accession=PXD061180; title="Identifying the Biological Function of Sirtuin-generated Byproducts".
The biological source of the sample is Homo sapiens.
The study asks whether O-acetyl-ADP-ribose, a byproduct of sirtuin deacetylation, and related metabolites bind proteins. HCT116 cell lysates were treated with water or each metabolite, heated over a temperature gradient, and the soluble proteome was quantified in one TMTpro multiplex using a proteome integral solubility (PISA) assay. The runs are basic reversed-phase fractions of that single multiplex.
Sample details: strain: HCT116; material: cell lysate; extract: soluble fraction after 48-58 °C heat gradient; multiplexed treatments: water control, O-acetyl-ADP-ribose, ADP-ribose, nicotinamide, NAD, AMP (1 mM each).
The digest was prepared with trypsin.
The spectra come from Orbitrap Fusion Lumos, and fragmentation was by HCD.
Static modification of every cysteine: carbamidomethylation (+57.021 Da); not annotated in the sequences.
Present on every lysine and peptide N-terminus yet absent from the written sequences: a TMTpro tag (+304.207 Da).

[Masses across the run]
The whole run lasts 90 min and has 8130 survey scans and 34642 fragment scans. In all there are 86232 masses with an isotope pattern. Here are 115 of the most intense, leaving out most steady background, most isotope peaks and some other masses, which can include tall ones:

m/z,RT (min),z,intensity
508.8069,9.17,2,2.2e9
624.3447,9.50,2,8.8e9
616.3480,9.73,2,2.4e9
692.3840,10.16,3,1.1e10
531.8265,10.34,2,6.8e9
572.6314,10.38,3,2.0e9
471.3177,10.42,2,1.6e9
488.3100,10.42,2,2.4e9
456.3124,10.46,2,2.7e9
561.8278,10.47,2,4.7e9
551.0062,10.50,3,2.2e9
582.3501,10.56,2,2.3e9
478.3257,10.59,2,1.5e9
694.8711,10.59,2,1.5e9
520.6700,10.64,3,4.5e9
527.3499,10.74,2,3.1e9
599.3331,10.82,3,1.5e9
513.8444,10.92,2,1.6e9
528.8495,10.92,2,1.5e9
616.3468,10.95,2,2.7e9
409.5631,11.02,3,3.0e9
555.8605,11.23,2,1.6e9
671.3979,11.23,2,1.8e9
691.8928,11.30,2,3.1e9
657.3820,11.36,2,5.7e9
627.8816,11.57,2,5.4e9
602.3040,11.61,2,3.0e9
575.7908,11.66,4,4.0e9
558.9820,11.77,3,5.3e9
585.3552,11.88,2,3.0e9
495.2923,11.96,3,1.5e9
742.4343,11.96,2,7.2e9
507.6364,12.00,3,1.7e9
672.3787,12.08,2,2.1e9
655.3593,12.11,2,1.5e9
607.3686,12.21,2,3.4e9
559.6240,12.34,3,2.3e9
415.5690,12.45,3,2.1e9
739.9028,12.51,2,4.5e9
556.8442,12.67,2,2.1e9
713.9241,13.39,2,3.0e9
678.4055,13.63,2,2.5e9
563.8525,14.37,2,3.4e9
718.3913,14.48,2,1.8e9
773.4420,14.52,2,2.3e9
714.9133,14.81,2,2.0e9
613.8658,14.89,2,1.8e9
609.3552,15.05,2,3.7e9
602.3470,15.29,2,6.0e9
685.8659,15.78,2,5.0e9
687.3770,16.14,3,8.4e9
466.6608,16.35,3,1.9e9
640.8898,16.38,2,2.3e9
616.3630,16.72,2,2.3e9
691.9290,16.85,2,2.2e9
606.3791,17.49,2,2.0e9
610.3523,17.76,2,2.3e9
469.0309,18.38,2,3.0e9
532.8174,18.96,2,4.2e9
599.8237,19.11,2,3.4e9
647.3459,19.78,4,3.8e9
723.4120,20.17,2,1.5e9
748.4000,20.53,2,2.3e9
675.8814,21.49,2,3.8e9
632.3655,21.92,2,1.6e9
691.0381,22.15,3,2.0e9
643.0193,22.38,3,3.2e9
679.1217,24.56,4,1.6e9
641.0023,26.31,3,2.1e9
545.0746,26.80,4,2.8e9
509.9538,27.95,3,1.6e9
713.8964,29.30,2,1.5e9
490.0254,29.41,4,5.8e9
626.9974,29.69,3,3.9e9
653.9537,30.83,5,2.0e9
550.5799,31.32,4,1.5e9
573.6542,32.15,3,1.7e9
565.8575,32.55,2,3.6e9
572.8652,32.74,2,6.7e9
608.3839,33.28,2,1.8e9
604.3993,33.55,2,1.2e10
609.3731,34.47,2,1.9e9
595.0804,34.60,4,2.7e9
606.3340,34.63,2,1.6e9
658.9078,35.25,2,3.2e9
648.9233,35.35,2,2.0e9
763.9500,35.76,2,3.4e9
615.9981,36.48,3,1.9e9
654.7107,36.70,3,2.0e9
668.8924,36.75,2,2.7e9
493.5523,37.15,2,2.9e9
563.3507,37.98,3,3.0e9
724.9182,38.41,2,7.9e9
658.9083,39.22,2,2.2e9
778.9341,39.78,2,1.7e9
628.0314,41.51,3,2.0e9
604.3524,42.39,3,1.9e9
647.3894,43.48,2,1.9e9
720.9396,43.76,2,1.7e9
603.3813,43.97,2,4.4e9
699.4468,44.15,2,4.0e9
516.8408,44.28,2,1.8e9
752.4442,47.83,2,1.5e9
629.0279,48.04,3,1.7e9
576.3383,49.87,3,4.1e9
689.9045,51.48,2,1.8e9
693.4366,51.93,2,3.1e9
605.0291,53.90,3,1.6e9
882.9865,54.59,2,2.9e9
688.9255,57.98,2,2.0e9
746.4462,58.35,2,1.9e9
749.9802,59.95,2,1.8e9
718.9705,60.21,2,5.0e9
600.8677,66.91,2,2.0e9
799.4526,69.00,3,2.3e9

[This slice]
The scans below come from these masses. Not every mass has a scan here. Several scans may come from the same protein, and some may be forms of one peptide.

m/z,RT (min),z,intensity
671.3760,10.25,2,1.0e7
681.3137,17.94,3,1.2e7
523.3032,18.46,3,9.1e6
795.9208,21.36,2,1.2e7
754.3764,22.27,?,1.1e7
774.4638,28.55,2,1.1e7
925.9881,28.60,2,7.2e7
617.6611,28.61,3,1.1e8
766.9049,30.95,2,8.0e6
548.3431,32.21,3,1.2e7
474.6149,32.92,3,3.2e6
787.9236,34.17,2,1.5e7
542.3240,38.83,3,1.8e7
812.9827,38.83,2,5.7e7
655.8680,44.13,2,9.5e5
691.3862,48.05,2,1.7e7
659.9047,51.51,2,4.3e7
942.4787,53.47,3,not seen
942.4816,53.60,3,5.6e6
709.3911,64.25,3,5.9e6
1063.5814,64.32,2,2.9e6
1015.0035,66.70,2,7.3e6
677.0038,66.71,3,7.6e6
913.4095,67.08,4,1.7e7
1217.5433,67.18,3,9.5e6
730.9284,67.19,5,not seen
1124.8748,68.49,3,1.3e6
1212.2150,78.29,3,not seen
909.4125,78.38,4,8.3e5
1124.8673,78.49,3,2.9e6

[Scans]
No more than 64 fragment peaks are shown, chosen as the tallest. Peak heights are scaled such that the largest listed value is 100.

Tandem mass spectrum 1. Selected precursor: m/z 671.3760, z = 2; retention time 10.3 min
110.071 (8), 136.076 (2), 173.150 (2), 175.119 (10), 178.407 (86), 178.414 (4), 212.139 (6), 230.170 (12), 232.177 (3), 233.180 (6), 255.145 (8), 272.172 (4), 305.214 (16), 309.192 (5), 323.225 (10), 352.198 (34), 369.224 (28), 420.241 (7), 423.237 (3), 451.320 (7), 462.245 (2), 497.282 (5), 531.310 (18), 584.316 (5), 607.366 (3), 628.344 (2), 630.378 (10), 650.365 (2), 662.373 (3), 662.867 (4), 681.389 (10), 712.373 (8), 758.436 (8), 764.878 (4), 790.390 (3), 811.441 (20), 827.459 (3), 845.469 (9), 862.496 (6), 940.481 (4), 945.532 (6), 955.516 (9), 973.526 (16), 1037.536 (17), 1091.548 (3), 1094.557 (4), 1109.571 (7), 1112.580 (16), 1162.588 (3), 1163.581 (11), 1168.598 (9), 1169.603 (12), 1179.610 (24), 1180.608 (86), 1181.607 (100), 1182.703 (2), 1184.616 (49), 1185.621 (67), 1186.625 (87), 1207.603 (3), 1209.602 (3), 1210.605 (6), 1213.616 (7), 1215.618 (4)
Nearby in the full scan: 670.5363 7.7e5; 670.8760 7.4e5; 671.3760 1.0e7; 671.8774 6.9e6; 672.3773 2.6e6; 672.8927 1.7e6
Best candidate: PEVQSQPPR
How sure: very high
Peak annotations:
352.20 y3-NH3
369.22 y3
811.44 y7
531.31 b2
305.21 intact tag
973.53 b6
175.12 y1
630.38 b3
955.52 b6-H2O
845.47 b5
758.44 b4
255.15 y2-NH3
712.37 y6
945.53 a6
584.32 y5
497.28 y4
662.87 precursor-NH3^2
940.48 y8
272.17 y2
827.46 b5-H2O
662.37 precursor-H2O^2

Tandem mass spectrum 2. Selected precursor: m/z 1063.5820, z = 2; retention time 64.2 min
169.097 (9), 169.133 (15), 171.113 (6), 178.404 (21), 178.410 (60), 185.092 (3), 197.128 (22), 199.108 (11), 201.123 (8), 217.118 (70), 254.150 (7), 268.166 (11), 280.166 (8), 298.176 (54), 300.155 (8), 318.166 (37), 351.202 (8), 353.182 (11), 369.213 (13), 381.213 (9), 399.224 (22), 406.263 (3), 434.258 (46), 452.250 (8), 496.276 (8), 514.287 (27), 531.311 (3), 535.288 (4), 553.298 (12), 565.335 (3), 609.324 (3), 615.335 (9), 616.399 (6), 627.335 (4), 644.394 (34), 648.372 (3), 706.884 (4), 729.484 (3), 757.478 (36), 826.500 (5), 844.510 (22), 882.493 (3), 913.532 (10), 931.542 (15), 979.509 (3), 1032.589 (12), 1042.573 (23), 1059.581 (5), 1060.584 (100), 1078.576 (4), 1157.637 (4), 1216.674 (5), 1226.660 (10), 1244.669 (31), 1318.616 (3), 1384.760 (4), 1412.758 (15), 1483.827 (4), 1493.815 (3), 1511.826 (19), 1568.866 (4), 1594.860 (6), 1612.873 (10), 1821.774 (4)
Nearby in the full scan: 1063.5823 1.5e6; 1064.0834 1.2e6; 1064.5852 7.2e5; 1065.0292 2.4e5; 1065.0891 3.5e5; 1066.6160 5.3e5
Best candidate: EPILSSEPSPAVTPVTPT
How sure: very high
Peak annotations:
1060.58 b7
217.12 y2
298.18 VTP internal
434.26 b1
318.17 y3
757.48 b4
644.39 b3
1244.67 b9
514.29 y5
1042.57 b7-H2O
844.51 b5
399.22 y4-H2O
197.13 PV internal
1511.83 b12
1412.76 b11
169.13 PV-CO internal
931.54 b6
369.21 PAVT internal
1032.59 a7
553.30 PSPAVT internal
268.17 PAV internal
199.11 y2-H2O
353.18 PSPA internal
1612.87 b13
913.53 b6-H2O
1226.66 b9-H2O
169.10 PA internal
615.34 y6
300.16 y3-H2O
452.25 PSPAV internal
496.28 y5-H2O
280.17 VTP-H2O internal
201.12 LS internal
1594.86 b13-H2O
616.40 a3
171.11 AV internal
826.50 b5-H2O
1216.67 a9
1157.64 b8
1483.83 a12
1384.76 a11
627.34 PILSSE internal
565.34 PAVTPV internal
531.31 b2
185.09 PS internal
729.48 a4
1493.82 b12-H2O
406.26 a1
882.49 y9

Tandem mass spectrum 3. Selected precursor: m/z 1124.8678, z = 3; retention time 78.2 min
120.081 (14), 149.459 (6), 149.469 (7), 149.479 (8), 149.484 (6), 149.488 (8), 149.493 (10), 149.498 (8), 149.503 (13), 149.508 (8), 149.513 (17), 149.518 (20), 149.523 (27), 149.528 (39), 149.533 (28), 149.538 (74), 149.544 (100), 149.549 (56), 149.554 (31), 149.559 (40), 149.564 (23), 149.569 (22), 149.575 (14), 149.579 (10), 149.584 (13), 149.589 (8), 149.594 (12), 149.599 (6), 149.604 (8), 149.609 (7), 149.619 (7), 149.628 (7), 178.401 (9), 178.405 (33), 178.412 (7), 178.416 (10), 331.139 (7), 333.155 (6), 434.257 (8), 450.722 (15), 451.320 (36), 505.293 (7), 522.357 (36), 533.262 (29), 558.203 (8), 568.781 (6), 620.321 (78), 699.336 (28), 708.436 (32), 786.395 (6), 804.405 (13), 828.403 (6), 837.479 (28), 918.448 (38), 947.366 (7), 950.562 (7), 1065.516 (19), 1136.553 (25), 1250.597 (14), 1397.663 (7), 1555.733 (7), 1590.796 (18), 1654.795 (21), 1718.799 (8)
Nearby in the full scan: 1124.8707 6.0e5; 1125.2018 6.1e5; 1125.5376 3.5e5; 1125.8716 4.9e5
Best candidate: EADPSNFANFSAYPSEEDM(ox)IEWAK
How sure: very high
Peak annotations:
620.32 b3
918.45 b6
451.32 y1
522.36 y2
708.44 y3
837.48 y4
1136.55 b8
1654.80 y11
1065.52 b7
1590.80 y11-CH4SO
120.08 Imm-F
1250.60 b9
804.41 b5
1718.80 b13
558.20 PSEED internal
434.26 b1
1397.66 b10
950.56 y5
1555.73 b12
505.29 b2
333.16 NFA internal
786.40 b5-H2O

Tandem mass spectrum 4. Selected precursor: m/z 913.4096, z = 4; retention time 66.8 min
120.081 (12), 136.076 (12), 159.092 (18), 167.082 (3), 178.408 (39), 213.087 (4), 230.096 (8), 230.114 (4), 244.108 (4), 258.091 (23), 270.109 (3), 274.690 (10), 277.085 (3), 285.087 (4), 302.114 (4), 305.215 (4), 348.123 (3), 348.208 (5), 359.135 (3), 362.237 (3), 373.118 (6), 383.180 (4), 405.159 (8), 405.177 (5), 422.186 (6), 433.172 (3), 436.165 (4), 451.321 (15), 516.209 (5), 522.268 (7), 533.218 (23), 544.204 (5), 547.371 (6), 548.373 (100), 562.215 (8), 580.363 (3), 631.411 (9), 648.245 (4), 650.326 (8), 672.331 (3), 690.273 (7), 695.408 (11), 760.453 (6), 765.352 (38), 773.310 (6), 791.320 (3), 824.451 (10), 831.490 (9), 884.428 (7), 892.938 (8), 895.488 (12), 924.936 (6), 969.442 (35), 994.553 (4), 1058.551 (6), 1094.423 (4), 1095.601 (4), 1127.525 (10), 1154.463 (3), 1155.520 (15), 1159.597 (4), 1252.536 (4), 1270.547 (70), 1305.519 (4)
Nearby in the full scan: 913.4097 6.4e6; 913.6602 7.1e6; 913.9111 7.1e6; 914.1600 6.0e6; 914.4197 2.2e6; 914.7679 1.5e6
Best candidate: GCQDFGWDPCFQPDGYEQTYAEM(ox)PK
How sure: very high
Peak annotations:
548.37 y2
1270.55 b8
765.35 b4
969.44 b6
258.09 PC internal
533.22 PCFQ internal
159.09 Imm-W
451.32 y1
1155.52 b7
895.49 y5
120.08 Imm-F
136.08 Imm-Y
695.41 y3
274.69 y2^2
1127.53 a7
824.45 y4
631.41 y3-CH4SO
831.49 y5-CH4SO
405.16 PCF internal
230.10 PC-CO internal
650.33 b3
562.22 PDGYE internal
892.94 y13-CH4SO^2
690.27 PDGYEQ internal
522.27 b2
1058.55 y6
373.12 DPC internal
924.94 y13^2
760.45 y4-CH4SO
348.21 y3^2
244.11 GW internal
436.17 CFQ internal
1159.60 y7
213.09 DP internal
305.22 intact tag
302.11 WD internal
230.11 QT internal
994.55 y6-CH4SO
1095.60 y7-CH4SO
1252.54 b8-H2O
270.11 PDG internal
277.09 EM(ox) internal
359.14 GWD internal
433.17 PDGY internal
348.12 AEM(ox) internal
362.24 b1

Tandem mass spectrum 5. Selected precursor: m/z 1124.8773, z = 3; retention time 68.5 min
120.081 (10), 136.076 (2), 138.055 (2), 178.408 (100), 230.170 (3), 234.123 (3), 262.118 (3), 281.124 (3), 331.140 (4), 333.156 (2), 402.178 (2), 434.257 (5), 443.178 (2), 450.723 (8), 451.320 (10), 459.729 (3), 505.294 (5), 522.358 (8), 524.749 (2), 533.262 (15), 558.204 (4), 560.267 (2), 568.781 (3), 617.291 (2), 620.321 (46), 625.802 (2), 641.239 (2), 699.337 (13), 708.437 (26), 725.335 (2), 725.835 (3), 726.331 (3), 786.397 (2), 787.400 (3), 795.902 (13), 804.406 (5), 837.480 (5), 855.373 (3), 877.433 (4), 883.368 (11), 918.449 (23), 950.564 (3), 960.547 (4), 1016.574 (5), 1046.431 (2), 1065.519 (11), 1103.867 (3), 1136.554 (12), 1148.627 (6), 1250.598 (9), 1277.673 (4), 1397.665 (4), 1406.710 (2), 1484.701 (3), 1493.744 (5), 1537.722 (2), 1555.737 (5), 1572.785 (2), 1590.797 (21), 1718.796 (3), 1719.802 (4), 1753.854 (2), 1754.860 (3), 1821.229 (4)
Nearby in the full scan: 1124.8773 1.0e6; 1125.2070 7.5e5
The same precursor as scan 3, but 10 min earlier. The peaks in common include scan 3's b10, b12, b13, y1, y2, y3, y4 and y5.
Best candidate: EADPSNFANFSAYPSEEDM(ox)IEWAK
How sure: high
Peak annotations:
620.32 b3
708.44 y3
918.45 b6
1590.80 y11-CH4SO
1136.55 b8
1065.52 b7
451.32 y1
120.08 Imm-F
1250.60 b9
522.36 y2
1148.63 y7-CH4SO
804.41 b5
434.26 b1
837.48 y4
1493.74 y10-CH4SO
505.29 b2
1555.74 b12
1397.67 b10
1719.80 b13 iso1
1277.67 y8-CH4SO
558.20 PSEED internal
950.56 y5
1754.86 y12-CH4SO iso1
1718.80 b13
262.12 NF internal
1484.70 b11
234.12 NF-CO internal
1537.72 b12-H2O
136.08 Imm-Y
786.40 b5-H2O
443.18 PSEE internal
1753.85 y12-CH4SO
333.16 NFA internal
1406.71 y9-CH4SO

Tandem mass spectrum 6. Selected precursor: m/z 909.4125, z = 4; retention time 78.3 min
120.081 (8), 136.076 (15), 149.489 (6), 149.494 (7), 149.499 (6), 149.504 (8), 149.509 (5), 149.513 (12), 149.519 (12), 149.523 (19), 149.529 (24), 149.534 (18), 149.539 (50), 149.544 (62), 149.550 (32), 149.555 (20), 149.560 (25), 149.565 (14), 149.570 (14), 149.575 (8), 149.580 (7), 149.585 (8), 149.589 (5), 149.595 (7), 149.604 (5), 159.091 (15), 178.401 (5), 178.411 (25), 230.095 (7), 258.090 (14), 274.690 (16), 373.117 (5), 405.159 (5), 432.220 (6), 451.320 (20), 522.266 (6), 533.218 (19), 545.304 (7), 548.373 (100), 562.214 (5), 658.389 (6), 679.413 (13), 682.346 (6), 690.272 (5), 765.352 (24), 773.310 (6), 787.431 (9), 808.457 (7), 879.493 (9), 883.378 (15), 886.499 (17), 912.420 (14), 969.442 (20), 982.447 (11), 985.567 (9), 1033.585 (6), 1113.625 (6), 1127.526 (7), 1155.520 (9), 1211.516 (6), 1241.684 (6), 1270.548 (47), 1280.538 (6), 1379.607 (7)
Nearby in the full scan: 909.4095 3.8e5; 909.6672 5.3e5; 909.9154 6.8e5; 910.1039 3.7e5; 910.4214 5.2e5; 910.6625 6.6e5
Against scan 4, the neutral mass is about 15.99 Da lighter. The peaks in common include scan 4's b2, b4, b6, b7, b8, y1, y2 and y2^2. Moved by the same mass: scan 4's y3 to 679.41, y4 to 808.46, y5 to 879.49.
Best candidate: GCQDFGWDPCFQPDGYEQTYAEMPK
How sure: high
Peak annotations:
548.37 y2
1270.55 b8
765.35 b4
969.44 b6
451.32 y1
533.22 PCFQ internal
274.69 y2^2
159.09 Imm-W
136.08 Imm-Y
912.42 b5
679.41 y3
1155.52 b7
879.49 y5
120.08 Imm-F
808.46 y4
1127.53 a7
522.27 b2
405.16 PCF internal
690.27 PDGYEQ internal
373.12 DPC internal
562.21 PDGYE internal

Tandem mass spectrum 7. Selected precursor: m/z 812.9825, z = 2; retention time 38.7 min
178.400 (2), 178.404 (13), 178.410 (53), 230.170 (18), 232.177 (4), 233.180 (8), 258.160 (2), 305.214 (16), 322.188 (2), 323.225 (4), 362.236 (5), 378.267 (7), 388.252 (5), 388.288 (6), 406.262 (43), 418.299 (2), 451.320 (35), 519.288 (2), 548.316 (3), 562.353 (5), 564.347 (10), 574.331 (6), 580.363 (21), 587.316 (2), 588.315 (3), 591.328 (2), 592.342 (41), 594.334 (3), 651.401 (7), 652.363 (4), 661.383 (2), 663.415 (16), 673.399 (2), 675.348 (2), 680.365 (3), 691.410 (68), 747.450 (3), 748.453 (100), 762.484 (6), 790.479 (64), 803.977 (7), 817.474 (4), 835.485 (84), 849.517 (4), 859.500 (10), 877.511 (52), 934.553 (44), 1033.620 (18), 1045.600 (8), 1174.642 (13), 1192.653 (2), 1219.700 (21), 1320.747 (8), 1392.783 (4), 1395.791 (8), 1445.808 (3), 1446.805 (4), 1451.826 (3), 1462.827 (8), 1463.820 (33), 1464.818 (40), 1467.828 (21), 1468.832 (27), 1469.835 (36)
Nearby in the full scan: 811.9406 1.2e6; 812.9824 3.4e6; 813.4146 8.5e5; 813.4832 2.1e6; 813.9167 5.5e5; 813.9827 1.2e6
Best candidate: TWVVSPAEK
How sure: very high
Peak annotations:
748.45 y4
835.49 y5
691.41 b3
790.48 b4
877.51 b5
934.55 y6
406.26 b1
592.34 b2
451.32 y1
580.36 y2
1219.70 y8
1033.62 y7
663.42 a3
305.21 intact tag
1174.64 b8
564.35 a2
859.50 b5-H2O
1045.60 b7
378.27 a1
803.98 precursor-H2O^2
651.40 y3
574.33 b2-H2O
762.48 a4
562.35 y2-H2O
849.52 a5
817.47 y5-H2O
673.40 b3-H2O

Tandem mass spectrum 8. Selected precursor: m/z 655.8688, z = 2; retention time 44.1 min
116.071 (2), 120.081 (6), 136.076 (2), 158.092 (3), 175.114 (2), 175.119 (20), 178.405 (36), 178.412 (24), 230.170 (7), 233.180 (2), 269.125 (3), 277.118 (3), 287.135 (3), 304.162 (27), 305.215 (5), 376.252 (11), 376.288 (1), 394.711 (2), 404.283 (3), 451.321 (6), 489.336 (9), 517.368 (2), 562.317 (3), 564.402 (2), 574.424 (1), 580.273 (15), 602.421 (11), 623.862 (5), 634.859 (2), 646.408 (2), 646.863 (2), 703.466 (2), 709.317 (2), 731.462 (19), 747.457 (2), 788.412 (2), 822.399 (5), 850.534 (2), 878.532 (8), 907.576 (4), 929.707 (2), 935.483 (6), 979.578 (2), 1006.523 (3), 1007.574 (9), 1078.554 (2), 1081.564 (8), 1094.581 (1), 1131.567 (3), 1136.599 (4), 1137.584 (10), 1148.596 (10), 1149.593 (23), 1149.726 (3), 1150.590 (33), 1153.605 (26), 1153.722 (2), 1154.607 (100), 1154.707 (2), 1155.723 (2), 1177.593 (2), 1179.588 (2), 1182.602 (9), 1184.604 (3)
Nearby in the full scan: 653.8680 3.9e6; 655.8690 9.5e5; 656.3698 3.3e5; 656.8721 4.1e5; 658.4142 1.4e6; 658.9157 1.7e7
Best candidate: ALLEFEER
How sure: very high
Peak annotations:
304.16 y2
175.12 y1
731.46 b4
580.27 y4
602.42 b3
376.25 b1
489.34 b2
1007.57 b6
878.53 b5
935.48 y7
120.08 Imm-F
822.40 y6
305.22 intact tag
158.09 y1-NH3
287.14 y2-NH3
646.86 precursor-H2O^2
709.32 y5
703.47 a4
850.53 a5
979.58 a6
574.42 a3

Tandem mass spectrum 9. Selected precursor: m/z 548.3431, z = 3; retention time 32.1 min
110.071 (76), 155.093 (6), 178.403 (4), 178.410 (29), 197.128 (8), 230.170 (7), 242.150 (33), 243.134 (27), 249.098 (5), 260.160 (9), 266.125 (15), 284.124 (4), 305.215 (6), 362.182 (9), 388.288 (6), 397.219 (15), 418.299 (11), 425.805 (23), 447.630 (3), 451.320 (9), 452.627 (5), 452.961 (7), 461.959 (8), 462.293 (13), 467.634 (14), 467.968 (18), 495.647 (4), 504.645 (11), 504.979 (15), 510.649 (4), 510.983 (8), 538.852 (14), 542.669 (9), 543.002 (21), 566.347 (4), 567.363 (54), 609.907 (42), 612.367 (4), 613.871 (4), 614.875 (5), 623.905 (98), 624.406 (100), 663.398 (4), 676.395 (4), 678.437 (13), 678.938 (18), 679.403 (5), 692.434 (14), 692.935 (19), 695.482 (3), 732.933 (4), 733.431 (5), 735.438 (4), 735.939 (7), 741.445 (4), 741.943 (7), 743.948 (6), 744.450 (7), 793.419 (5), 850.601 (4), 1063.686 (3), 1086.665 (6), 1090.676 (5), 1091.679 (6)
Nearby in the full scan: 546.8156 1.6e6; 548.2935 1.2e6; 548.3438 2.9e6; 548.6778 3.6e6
Best candidate: LKPEGLHQL
How sure: very high
Peak annotations:
624.41 b6^2 iso1
623.91 b6^2
110.07 Imm-H
567.36 b5^2
242.15 y2-H2O
243.13 y2-NH3
425.81 b2^2
692.94 b7^2 iso1
397.22 y3
692.43 b7^2
538.85 b4^2
418.30 b1
542.67 precursor-NH3^3
260.16 y2
305.22 intact tag
793.42 y7
284.12 PEG internal
850.60 b2

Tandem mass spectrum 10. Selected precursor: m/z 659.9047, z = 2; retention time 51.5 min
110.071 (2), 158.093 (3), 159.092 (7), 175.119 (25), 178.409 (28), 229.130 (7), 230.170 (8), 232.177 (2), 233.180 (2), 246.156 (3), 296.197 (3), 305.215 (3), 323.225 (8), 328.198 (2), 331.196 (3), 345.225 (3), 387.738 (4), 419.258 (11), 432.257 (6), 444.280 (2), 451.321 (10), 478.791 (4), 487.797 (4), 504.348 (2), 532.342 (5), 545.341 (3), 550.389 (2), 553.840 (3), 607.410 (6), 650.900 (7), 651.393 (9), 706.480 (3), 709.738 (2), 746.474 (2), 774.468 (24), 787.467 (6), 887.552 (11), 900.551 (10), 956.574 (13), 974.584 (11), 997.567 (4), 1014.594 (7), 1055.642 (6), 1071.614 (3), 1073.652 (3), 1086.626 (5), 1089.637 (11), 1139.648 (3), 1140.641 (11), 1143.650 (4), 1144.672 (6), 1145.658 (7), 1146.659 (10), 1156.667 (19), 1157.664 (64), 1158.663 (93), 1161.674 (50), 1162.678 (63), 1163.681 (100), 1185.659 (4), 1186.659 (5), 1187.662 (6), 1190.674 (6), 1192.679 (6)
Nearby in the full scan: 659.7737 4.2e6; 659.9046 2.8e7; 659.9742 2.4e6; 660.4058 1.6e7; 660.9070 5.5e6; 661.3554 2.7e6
Best candidate: NLELLSVAR
How sure: very high
Peak annotations:
175.12 y1
774.47 b4
956.57 b6-H2O
887.55 b5
419.26 b1
974.58 b6
900.55 y8
651.39 precursor-NH3^2
650.90 precursor-H2O^2
229.13 y2-NH3
1055.64 b7-H2O
787.47 y7
432.26 y4
532.34 b2
305.22 intact tag
545.34 y5
246.16 y2
1073.65 b7
345.23 y3
158.09 y1-NH3
328.20 y3-NH3
746.47 a4
504.35 a2

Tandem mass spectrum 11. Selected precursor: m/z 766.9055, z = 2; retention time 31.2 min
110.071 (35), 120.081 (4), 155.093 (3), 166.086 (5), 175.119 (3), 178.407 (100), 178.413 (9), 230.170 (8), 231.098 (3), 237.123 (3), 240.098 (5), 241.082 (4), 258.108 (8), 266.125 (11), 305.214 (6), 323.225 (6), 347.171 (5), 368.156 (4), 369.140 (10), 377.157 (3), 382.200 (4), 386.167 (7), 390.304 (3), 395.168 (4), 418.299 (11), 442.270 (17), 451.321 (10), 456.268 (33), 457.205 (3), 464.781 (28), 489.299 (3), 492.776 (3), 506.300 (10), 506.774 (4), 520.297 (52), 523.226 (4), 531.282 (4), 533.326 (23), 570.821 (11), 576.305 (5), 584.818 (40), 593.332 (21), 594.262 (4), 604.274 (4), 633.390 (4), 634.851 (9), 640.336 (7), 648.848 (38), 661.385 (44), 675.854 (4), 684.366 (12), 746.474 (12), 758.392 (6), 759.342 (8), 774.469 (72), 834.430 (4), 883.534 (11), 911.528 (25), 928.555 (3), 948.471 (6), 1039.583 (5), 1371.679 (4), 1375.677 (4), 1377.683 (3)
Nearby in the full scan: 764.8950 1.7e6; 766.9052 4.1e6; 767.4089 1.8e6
Best candidate: IDQLHQEQAF
How sure: very high
Peak annotations:
774.47 b4
520.30 b6^2
661.39 b3
584.82 b7^2
648.85 b8^2
110.07 Imm-H
456.27 b5^2
911.53 b5
533.33 b2
684.37 b9^2
746.47 a4
418.30 b1
883.53 a5
266.13 HQ internal
759.34 y6
258.11 QE internal
386.17 QEQ internal
640.34 b8-NH3^2
305.21 intact tag
758.39 precursor-NH3^2
240.10 QE-H2O internal
1039.58 b6
166.09 y1
576.31 b7-NH3^2
347.17 y3-H2O
675.85 b9-NH3^2
604.27 y5-H2O
368.16 QEQ-H2O internal
633.39 a3
120.08 Imm-F
523.23 HQEQ internal
395.17 HQE internal
457.21 QEQA internal
390.30 a1
377.16 HQE-H2O internal
237.12 y2

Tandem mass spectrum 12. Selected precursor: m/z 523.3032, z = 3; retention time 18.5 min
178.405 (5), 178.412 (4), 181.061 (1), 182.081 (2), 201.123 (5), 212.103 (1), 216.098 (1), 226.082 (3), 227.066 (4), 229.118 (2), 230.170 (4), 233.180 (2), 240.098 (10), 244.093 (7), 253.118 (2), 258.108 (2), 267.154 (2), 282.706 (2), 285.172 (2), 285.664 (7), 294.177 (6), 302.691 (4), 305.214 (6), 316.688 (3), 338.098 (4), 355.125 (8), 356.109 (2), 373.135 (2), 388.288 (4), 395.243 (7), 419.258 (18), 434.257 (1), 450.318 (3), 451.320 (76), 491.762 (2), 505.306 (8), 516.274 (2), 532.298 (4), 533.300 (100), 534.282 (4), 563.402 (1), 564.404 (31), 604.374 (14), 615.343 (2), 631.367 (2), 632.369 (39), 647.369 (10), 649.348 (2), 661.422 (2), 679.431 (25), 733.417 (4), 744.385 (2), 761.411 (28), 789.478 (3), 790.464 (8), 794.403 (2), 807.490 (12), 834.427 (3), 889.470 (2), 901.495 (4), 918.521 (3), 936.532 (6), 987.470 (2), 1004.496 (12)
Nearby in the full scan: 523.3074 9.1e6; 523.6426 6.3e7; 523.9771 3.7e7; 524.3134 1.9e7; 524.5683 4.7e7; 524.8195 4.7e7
Best candidate: NNVEQDLK
How sure: very high
Peak annotations:
533.30 b2
451.32 y1
632.37 b3
564.40 y2
761.41 b4
679.43 y3
419.26 b1
604.37 a3
807.49 y4
1004.50 b6
240.10 EQ-H2O internal
790.46 y4-NH3
355.13 EQD-H2O internal
505.31 a2
244.09 QD internal
395.24 y4-H2O^2
305.21 intact tag
936.53 y5
201.12 VE-CO internal
733.42 a4
918.52 y5-H2O
789.48 y4-H2O
282.71 y2^2
373.14 EQD internal
516.27 b2-NH3
744.39 b4-NH3
615.34 b3-NH3
661.42 y3-H2O
889.47 b5
229.12 VE internal
258.11 EQ internal
987.47 b6-NH3
216.10 QD-CO internal

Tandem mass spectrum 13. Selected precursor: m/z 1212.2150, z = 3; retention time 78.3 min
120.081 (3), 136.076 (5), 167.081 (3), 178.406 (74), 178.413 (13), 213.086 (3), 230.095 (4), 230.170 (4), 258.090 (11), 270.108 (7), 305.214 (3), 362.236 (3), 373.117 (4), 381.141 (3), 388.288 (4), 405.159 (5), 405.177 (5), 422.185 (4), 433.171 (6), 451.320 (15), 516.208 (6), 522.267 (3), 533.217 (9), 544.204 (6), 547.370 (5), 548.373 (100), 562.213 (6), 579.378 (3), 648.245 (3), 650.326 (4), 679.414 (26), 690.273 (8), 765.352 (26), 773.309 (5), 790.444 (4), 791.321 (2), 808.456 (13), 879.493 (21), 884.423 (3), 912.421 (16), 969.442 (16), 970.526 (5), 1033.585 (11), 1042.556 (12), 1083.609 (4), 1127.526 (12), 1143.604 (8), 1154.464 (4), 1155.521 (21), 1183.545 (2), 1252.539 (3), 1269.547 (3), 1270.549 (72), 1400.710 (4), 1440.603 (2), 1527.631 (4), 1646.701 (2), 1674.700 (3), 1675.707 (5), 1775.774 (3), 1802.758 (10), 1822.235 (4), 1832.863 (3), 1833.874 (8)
The same neutral mass as scan 6, in a different charge state and at about the same time. Shared peaks include that scan's b6, b7, b8, y1, y2, y3, y4 and y5.
Best candidate: GCQDFGWDPCFQPDGYEQTYAEMPK
How sure: very high
Peak annotations:
548.37 y2
1270.55 b8
679.41 y3
765.35 b4
879.49 y5
1155.52 b7
969.44 b6
912.42 b5
451.32 y1
808.46 y4
1127.53 a7
1042.56 y6
258.09 PC internal
1802.76 b12
533.22 PCFQ internal
690.27 PDGYEQ internal
1143.60 y7
270.11 PDG internal
562.21 PDGYE internal
433.17 PDGY internal
136.08 Imm-Y
1675.71 b11 iso1
405.16 PCF internal
373.12 DPC internal
230.10 PC-CO internal
1527.63 b10
790.44 y4-H2O
1400.71 y9
650.33 b3
522.27 b2
1252.54 b8-H2O
1674.70 b11
305.21 intact tag
884.42 a5
213.09 DP internal
1832.86 y13
120.08 Imm-F
362.24 b1
1646.70 a11

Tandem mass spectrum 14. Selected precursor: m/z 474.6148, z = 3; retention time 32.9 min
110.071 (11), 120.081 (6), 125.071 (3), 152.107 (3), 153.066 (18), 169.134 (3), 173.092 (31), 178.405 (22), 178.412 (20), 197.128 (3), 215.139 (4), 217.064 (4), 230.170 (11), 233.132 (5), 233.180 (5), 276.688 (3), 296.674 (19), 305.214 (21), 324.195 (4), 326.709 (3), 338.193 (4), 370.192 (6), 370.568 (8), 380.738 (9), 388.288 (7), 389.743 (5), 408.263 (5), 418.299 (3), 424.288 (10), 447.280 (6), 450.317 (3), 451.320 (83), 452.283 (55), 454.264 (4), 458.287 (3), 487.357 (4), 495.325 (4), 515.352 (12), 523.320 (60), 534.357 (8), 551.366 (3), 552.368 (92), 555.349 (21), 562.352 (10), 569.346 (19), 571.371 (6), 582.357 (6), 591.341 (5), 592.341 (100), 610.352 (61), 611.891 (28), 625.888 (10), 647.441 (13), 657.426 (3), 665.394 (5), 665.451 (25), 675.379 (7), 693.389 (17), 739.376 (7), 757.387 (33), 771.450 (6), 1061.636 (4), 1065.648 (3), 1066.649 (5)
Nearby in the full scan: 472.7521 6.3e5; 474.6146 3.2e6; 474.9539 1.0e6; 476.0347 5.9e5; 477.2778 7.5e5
Best candidate: FASM(ox)LTK
How sure: very high
Peak annotations:
592.34 b3-H2O
552.37 y2
451.32 y1
610.35 b3
523.32 b2
452.28 b1
757.39 b4
665.45 y3
305.21 intact tag
693.39 b4-CH4SO
647.44 y3-H2O
424.29 a1
534.36 y2-H2O
739.38 b4-H2O
120.08 Imm-F
582.36 a3
495.33 a2
215.14 LT internal
197.13 LT-H2O internal
276.69 y2^2

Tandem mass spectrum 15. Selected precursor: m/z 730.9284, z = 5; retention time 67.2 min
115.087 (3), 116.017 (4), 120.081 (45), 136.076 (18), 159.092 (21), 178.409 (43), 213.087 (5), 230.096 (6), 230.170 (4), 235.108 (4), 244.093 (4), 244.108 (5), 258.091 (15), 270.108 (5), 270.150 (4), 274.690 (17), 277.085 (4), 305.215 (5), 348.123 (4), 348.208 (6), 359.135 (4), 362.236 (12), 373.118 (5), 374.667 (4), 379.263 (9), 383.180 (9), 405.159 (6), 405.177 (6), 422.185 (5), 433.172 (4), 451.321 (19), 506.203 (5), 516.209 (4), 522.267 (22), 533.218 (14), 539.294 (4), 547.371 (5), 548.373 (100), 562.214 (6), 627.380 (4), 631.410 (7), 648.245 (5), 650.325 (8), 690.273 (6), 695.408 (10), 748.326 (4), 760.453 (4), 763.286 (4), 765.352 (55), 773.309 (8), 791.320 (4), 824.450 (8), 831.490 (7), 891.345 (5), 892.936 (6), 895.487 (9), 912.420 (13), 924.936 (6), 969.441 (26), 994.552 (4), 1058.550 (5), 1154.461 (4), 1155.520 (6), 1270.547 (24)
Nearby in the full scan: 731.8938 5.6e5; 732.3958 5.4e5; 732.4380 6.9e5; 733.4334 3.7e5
The same neutral mass as scan 4, at another charge and at about the same time. The peaks in common include that scan's y2, y2^2, y3, y3^2, y4, y5, y6 and y13^2.
Best candidate: GCQDFGWDPCFQPDGYEQTYAEM(ox)PK
How sure: very high
Peak annotations:
548.37 y2
765.35 b4
120.08 Imm-F
969.44 b6
1270.55 b8
522.27 b2
159.09 Imm-W
451.32 y1
136.08 Imm-Y
274.69 y2^2
258.09 PC internal
533.22 PCFQ internal
912.42 b5
362.24 b1
695.41 y3
895.49 y5
650.33 b3
824.45 y4
631.41 y3-CH4SO
831.49 y5-CH4SO
1155.52 b7
230.10 PC-CO internal
405.16 PCF internal
924.94 y13^2
562.21 PDGYE internal
690.27 PDGYEQ internal
348.21 y3^2
892.94 y13-CH4SO^2
213.09 DP internal
373.12 DPC internal
1058.55 y6
244.11 GW internal
305.22 intact tag
270.11 PDG internal
506.20 DFGW internal
277.09 EM(ox) internal
359.14 GWD internal
235.11 YA internal
994.55 y6-CH4SO
748.33 b4-NH3
348.12 AEM(ox) internal
760.45 y4-CH4SO
244.09 QD internal
433.17 PDGY internal

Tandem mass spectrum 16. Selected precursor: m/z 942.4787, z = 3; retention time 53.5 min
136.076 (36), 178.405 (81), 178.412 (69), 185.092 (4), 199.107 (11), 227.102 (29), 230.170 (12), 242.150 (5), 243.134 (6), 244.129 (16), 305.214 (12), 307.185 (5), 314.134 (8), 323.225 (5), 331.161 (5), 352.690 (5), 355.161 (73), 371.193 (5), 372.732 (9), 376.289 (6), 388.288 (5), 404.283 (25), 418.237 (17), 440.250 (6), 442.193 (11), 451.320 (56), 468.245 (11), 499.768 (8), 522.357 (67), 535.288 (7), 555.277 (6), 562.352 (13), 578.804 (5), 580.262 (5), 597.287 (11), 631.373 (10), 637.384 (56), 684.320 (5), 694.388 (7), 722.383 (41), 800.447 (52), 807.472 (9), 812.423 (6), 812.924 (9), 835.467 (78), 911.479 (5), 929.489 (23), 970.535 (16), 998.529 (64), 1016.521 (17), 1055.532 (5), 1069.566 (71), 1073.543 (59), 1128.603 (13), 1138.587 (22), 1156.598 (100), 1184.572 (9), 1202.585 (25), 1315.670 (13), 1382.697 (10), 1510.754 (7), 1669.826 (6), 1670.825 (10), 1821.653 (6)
Best candidate: VGTCLYASPEQLEGSEYDAK
How sure: very high
Peak annotations:
1156.60 b8
835.47 b5
355.16 PEQ internal
1069.57 b7
522.36 y2
998.53 b6
1073.54 y7
637.38 y3
451.32 y1
800.45 y4
722.38 b4
136.08 Imm-Y
227.10 PE internal
1202.59 y8
404.28 b1
929.49 y5
1138.59 b8-H2O
1016.52 y6
970.54 a6
1315.67 y9
562.35 b3
1128.60 a8
305.21 intact tag
442.19 SPEQ internal
597.29 PEQLE internal
199.11 PE-CO internal
468.25 PEQL internal
1670.83 y12 iso1
1382.70 b10
807.47 a5
1184.57 y8-H2O
314.13 SPE internal
1510.75 b11
694.39 a4
243.13 LE internal
1669.83 y12
376.29 a1
371.19 EQL internal
242.15 QL internal
1055.53 y7-H2O
911.48 y5-H2O
185.09 SP internal

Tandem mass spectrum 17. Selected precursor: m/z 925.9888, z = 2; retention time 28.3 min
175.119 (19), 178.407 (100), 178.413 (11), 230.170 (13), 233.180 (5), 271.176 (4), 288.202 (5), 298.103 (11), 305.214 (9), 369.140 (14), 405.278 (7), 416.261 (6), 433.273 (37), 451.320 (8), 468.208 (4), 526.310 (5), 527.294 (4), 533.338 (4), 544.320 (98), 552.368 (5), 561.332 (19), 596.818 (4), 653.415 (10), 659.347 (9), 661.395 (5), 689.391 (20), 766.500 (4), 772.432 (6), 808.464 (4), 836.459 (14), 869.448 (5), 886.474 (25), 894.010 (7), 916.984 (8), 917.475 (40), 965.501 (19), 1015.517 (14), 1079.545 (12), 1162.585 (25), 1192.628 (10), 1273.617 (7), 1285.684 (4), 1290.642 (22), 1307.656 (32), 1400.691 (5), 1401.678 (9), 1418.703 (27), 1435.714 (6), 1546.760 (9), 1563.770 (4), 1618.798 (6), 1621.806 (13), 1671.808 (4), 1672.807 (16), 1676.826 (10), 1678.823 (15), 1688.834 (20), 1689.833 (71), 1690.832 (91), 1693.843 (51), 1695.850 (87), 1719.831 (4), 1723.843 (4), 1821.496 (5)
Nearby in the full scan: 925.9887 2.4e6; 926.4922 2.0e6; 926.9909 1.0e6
Best candidate: QQQFENLDQQLR
How sure: very high
Peak annotations:
544.32 y4
917.48 precursor-NH3^2
433.27 b1
1307.66 b8
1418.70 y11
886.47 y7
1162.59 y9
1290.64 y10
689.39 b3
175.12 y1
965.50 b5
561.33 b2
836.46 b4
1015.52 y8
1079.55 b6
1192.63 b7
305.21 intact tag
1401.68 y11-NH3
659.35 y5
916.98 precursor-H2O^2
405.28 a1
1273.62 y10-NH3
772.43 y6
1435.71 b9
416.26 y3
869.45 y7-NH3
661.40 a3
526.31 y4-H2O
1400.69 y11-H2O
288.20 y2
1563.77 b10
808.46 a4
271.18 y2-NH3
533.34 a2
527.29 y4-NH3

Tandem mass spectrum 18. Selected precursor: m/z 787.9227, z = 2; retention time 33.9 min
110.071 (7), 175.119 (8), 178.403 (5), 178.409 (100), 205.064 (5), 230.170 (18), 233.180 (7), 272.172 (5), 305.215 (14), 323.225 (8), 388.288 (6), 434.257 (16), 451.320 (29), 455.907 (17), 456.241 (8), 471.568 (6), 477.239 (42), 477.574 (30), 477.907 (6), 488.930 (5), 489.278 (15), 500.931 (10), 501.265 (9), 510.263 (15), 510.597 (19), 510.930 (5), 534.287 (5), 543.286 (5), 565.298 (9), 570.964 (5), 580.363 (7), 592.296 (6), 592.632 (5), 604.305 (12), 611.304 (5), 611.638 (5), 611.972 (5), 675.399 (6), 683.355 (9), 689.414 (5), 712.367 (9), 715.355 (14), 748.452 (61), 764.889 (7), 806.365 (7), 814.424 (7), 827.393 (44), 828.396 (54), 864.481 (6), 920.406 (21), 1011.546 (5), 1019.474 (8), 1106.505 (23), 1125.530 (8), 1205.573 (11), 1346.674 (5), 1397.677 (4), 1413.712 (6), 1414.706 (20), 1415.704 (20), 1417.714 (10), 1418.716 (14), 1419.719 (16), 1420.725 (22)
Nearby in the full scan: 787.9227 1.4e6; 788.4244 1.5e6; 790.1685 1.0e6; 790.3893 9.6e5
Best candidate: EMFDPAEK
How sure: very high
Peak annotations:
748.45 y4
827.39 b4
451.32 y1
1106.51 b7-H2O
434.26 b1
305.22 intact tag
712.37 b3
565.30 b2
580.36 y2

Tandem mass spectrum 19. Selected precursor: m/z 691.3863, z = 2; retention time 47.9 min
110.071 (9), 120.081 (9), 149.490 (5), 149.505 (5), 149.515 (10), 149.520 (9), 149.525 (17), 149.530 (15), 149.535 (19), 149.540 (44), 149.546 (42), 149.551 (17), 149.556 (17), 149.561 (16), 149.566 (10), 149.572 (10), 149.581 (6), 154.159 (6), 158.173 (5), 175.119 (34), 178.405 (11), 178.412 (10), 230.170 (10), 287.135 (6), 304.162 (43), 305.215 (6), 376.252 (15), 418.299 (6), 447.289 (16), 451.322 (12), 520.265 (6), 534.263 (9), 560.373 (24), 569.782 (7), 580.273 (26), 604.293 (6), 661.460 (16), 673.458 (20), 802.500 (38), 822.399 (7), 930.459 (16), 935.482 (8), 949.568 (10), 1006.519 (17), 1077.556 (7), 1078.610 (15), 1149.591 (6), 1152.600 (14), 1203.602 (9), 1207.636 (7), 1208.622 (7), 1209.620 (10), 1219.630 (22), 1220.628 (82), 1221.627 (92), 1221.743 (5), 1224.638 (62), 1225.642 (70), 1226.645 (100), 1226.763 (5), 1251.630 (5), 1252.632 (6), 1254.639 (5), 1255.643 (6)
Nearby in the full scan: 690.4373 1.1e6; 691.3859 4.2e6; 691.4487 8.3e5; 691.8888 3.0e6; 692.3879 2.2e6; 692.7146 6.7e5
Relative to scan 8, this peptide measures about 71.04 Da heavier. The peaks in common include scan 8's b1, y1, y2, y4, y6 and y7. Moved by the same mass: scan 8's b2 to 560.37 (b3 here), b3 to 673.46 (b4 here), b4 to 802.50 (b5 here), b5 to 949.57 (b6 here), b6 to 1078.61 (b7 here).
Best candidate: AALLEFEER
How sure: very high
Peak annotations:
304.16 y2
802.50 b5
175.12 y1
580.27 y4
560.37 b3
673.46 b4
1006.52 y8
447.29 b2
376.25 b1
1078.61 b7
949.57 b6
120.08 Imm-F
935.48 y7
822.40 y6
287.14 y2-NH3
305.22 intact tag

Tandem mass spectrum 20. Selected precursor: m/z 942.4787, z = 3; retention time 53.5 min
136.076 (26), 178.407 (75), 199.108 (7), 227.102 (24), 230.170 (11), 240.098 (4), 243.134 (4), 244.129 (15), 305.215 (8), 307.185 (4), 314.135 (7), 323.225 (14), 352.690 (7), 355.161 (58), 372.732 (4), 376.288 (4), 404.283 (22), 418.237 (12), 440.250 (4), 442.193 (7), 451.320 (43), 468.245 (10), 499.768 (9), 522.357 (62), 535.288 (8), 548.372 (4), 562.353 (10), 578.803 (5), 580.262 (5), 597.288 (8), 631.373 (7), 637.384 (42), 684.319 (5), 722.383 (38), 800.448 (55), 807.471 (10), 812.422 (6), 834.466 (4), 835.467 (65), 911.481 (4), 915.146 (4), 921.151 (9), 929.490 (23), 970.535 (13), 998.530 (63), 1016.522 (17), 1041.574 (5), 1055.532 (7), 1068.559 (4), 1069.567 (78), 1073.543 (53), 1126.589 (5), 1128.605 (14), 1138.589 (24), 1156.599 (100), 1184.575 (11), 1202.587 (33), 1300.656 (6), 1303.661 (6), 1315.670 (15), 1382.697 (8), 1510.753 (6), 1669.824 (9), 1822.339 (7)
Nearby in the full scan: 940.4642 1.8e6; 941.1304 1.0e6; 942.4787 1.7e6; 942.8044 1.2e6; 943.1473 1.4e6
The same precursor as scan 16 and at about the same time. The peaks in common include that scan's y3, y4, y5, y6, y7, y8, y9 and y12.
Best candidate: VGTCLYASPEQLEGSEYDAK
How sure: very high
Peak annotations:
1156.60 b8
1069.57 b7
835.47 b5
998.53 b6
522.36 y2
355.16 PEQ internal
800.45 y4
1073.54 y7
451.32 y1
637.38 y3
722.38 b4
1202.59 y8
136.08 Imm-Y
227.10 PE internal
1138.59 b8-H2O
929.49 y5
404.28 b1
1016.52 y6
1315.67 y9
1128.61 a8
970.54 a6
1184.58 y8-H2O
562.35 b3
807.47 a5
468.25 PEQL internal
1669.82 y12
305.22 intact tag
597.29 PEQLE internal
1382.70 b10
199.11 PE-CO internal
1055.53 y7-H2O
314.14 SPE internal
442.19 SPEQ internal
1510.75 b11
1041.57 a7
911.48 y5-H2O
243.13 LE internal
376.29 a1

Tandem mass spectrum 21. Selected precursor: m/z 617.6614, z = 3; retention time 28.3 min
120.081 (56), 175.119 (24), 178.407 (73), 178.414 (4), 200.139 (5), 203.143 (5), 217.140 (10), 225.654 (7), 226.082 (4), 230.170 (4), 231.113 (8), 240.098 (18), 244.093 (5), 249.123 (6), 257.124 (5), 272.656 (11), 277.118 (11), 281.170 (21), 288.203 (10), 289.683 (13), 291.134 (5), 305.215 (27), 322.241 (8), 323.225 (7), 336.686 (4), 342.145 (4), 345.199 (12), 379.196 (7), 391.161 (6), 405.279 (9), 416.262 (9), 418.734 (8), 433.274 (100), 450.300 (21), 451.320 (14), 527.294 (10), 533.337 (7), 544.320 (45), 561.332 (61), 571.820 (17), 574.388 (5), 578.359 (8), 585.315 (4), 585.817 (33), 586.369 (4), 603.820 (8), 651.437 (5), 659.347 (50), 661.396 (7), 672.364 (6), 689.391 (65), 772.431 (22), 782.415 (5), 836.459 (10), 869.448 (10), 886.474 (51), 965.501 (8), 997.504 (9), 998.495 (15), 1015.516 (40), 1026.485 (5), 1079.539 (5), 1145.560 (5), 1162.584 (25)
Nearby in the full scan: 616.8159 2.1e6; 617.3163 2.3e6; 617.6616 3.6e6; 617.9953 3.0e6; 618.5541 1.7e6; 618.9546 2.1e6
The same neutral mass as scan 17, in a different charge state and at about the same time. Recurring here: scan 17's y2, y3, y4, y5, y6, y7, y8 and y9.
Best candidate: QQQFENLDQQLR
How sure: very high
Peak annotations:
433.27 b1
689.39 b3
561.33 b2
120.08 Imm-F
886.47 y7
659.35 y5
544.32 y4
1015.52 y8
305.22 intact tag
1162.58 y9
175.12 y1
772.43 y6
998.50 y8-NH3
277.12 FE internal
869.45 y7-NH3
288.20 y2
527.29 y4-NH3
836.46 b4
997.50 y8-H2O
405.28 a1
416.26 y3
965.50 b5
661.40 a3
533.34 a2
672.36 b3-NH3
249.12 FE-CO internal
391.16 FEN internal
244.09 EN internal
257.12 QQ internal
1079.54 b6
1145.56 y9-NH3
226.08 EN-H2O internal

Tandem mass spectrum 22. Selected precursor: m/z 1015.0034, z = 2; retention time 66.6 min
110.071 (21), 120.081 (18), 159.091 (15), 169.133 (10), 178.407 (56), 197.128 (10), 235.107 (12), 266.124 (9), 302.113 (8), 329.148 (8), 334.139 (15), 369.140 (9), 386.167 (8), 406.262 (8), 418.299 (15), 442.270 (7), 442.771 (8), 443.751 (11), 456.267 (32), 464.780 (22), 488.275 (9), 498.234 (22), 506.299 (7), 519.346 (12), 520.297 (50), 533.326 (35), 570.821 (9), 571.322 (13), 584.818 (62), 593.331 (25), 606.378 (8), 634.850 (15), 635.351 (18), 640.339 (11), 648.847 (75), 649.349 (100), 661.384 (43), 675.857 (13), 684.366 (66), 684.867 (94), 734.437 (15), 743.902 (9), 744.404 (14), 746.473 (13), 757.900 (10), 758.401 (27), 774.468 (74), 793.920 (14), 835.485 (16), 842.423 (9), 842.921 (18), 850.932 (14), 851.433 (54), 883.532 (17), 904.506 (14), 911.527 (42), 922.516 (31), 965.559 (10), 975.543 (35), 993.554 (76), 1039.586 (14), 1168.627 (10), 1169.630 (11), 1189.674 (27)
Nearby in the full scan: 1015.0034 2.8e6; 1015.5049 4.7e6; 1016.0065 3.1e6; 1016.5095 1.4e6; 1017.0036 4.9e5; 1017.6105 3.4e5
Relative to scan 11, the neutral mass is about 496.20 Da heavier. The peaks in common include that scan's b2, b3, b4, b5, b6, b7^2, b8^2 and b9^2.
Best candidate: IDQLHQEQAFADFY
How sure: very high
Peak annotations:
649.35 b8^2 iso1
684.87 b9^2 iso1
648.85 b8^2
774.47 b4
684.37 b9^2
584.82 b7^2
661.38 b3
911.53 b5
533.33 b2
110.07 Imm-H
120.08 Imm-F
883.53 a5
418.30 b1
334.14 FAD internal
1039.59 b6
850.93 b12^2
746.47 a4
675.86 b9-NH3^2
640.34 b8-NH3^2
1169.63 b7 iso1
1168.63 b7
757.90 b10^2
842.42 b12-NH3^2
329.15 y2
386.17 QEQ internal

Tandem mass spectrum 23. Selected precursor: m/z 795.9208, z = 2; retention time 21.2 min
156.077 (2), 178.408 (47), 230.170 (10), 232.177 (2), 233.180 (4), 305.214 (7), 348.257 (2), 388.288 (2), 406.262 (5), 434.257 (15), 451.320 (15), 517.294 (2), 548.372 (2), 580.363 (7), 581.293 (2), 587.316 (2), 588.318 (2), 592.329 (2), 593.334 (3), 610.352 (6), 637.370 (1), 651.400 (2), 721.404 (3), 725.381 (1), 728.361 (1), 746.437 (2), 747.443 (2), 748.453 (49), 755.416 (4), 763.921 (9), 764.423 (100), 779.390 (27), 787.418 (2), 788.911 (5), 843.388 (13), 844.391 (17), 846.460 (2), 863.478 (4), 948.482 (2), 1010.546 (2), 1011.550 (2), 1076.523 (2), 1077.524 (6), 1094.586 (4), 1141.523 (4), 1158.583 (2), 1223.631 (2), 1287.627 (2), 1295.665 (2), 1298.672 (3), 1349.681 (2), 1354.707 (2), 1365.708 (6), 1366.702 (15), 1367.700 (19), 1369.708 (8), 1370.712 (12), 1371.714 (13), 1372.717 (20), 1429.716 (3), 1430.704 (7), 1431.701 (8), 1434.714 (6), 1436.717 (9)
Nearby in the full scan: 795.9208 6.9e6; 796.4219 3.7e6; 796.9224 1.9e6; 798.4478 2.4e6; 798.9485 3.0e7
Compared with scan 18, this peptide measures about 16.00 Da heavier. Shared peaks include scan 18's b1, y1, y2 and y4. Moved by the same mass: scan 18's b2 to 581.29, b3 to 728.36, b4 to 843.39.
Best candidate: EM(ox)FDPAEK
How sure: very high
Peak annotations:
748.45 y4
779.39 b4-CH4SO
434.26 b1
451.32 y1
843.39 b4
763.92 precursor-CH4SO^2
305.21 intact tag
580.36 y2
406.26 a1
863.48 y5
1011.55 y6 iso1
581.29 b2
517.29 b2-CH4SO
1010.55 y6
651.40 y3
1076.52 b7-CH4SO
846.46 y5-NH3
728.36 b3

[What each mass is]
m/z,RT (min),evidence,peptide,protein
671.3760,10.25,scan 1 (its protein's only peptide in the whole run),PEVQSQPPR,G3BP2 (rests on one peptide)
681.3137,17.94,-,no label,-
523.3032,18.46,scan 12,NNVEQDLK,EPS15
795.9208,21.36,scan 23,EM(ox)FDPAEK,CASP6
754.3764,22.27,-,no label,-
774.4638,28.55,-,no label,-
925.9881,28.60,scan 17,QQQFENLDQQLR,SNX2
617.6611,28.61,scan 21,QQQFENLDQQLR,SNX2
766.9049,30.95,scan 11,IDQLHQEQAF,SNX2
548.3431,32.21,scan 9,LKPEGLHQL,ITPA
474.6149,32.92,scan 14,FASM(ox)LTK,CASP6
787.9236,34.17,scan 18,EMFDPAEK,CASP6
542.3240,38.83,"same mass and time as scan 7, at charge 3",TWVVSPAEK,EPS15
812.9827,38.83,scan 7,TWVVSPAEK,EPS15
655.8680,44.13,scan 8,ALLEFEER,RBM33
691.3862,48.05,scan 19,AALLEFEER,RBM33
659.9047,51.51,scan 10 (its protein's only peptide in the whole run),NLELLSVAR,MRPL18 (rests on one peptide)
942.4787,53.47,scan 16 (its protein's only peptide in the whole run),VGTCLYASPEQLEGSEYDAK,EIF2AK1 (rests on one peptide)
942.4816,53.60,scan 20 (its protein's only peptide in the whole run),VGTCLYASPEQLEGSEYDAK,EIF2AK1 (rests on one peptide)
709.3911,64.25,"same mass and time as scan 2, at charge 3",EPILSSEPSPAVTPVTPT,SNX2
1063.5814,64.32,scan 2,EPILSSEPSPAVTPVTPT,SNX2
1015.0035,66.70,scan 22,IDQLHQEQAFADFY,SNX2
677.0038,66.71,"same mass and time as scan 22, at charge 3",IDQLHQEQAFADFY,SNX2
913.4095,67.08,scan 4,GCQDFGWDPCFQPDGYEQTYAEM(ox)PK,ITPA
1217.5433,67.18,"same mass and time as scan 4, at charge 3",GCQDFGWDPCFQPDGYEQTYAEM(ox)PK,ITPA
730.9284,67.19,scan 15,GCQDFGWDPCFQPDGYEQTYAEM(ox)PK,ITPA
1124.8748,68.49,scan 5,EADPSNFANFSAYPSEEDM(ox)IEWAK,EPS15
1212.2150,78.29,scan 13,GCQDFGWDPCFQPDGYEQTYAEMPK,ITPA
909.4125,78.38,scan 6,GCQDFGWDPCFQPDGYEQTYAEMPK,ITPA
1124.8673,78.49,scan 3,EADPSNFANFSAYPSEEDM(ox)IEWAK,EPS15

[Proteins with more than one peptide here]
- Scans 2, 11, 17, 21 and 22: 4 peptides of Sorting nexin-2 (SNX2, O60749). These scans cover residues 89-106, 310-321 and 374-387 of its 519 residues.
- Scans 3, 5, 7 and 12: 3 peptides of Epidermal growth factor receptor substrate 15 (EPS15, P42566). These scans cover residues 217-225, 350-357 and 837-860 of its 896 residues.
- Scans 4, 6, 9, 13 and 15: 2 peptides of Inosine triphosphate pyrophosphatase (ITPA, Q9BY32). These scans cover residues 95-103 and 145-169 of its 194 residues.
- Scans 8 and 19: 2 peptides of RNA-binding protein 33 (RBM33, Q96EV2). These scans cover residues 254-262 of its 1170 residues.
- Scans 14, 18 and 23: 2 peptides of Caspase-6 (CASP6, P55212). These scans cover residues 29-36 and 278-284 of its 293 residues.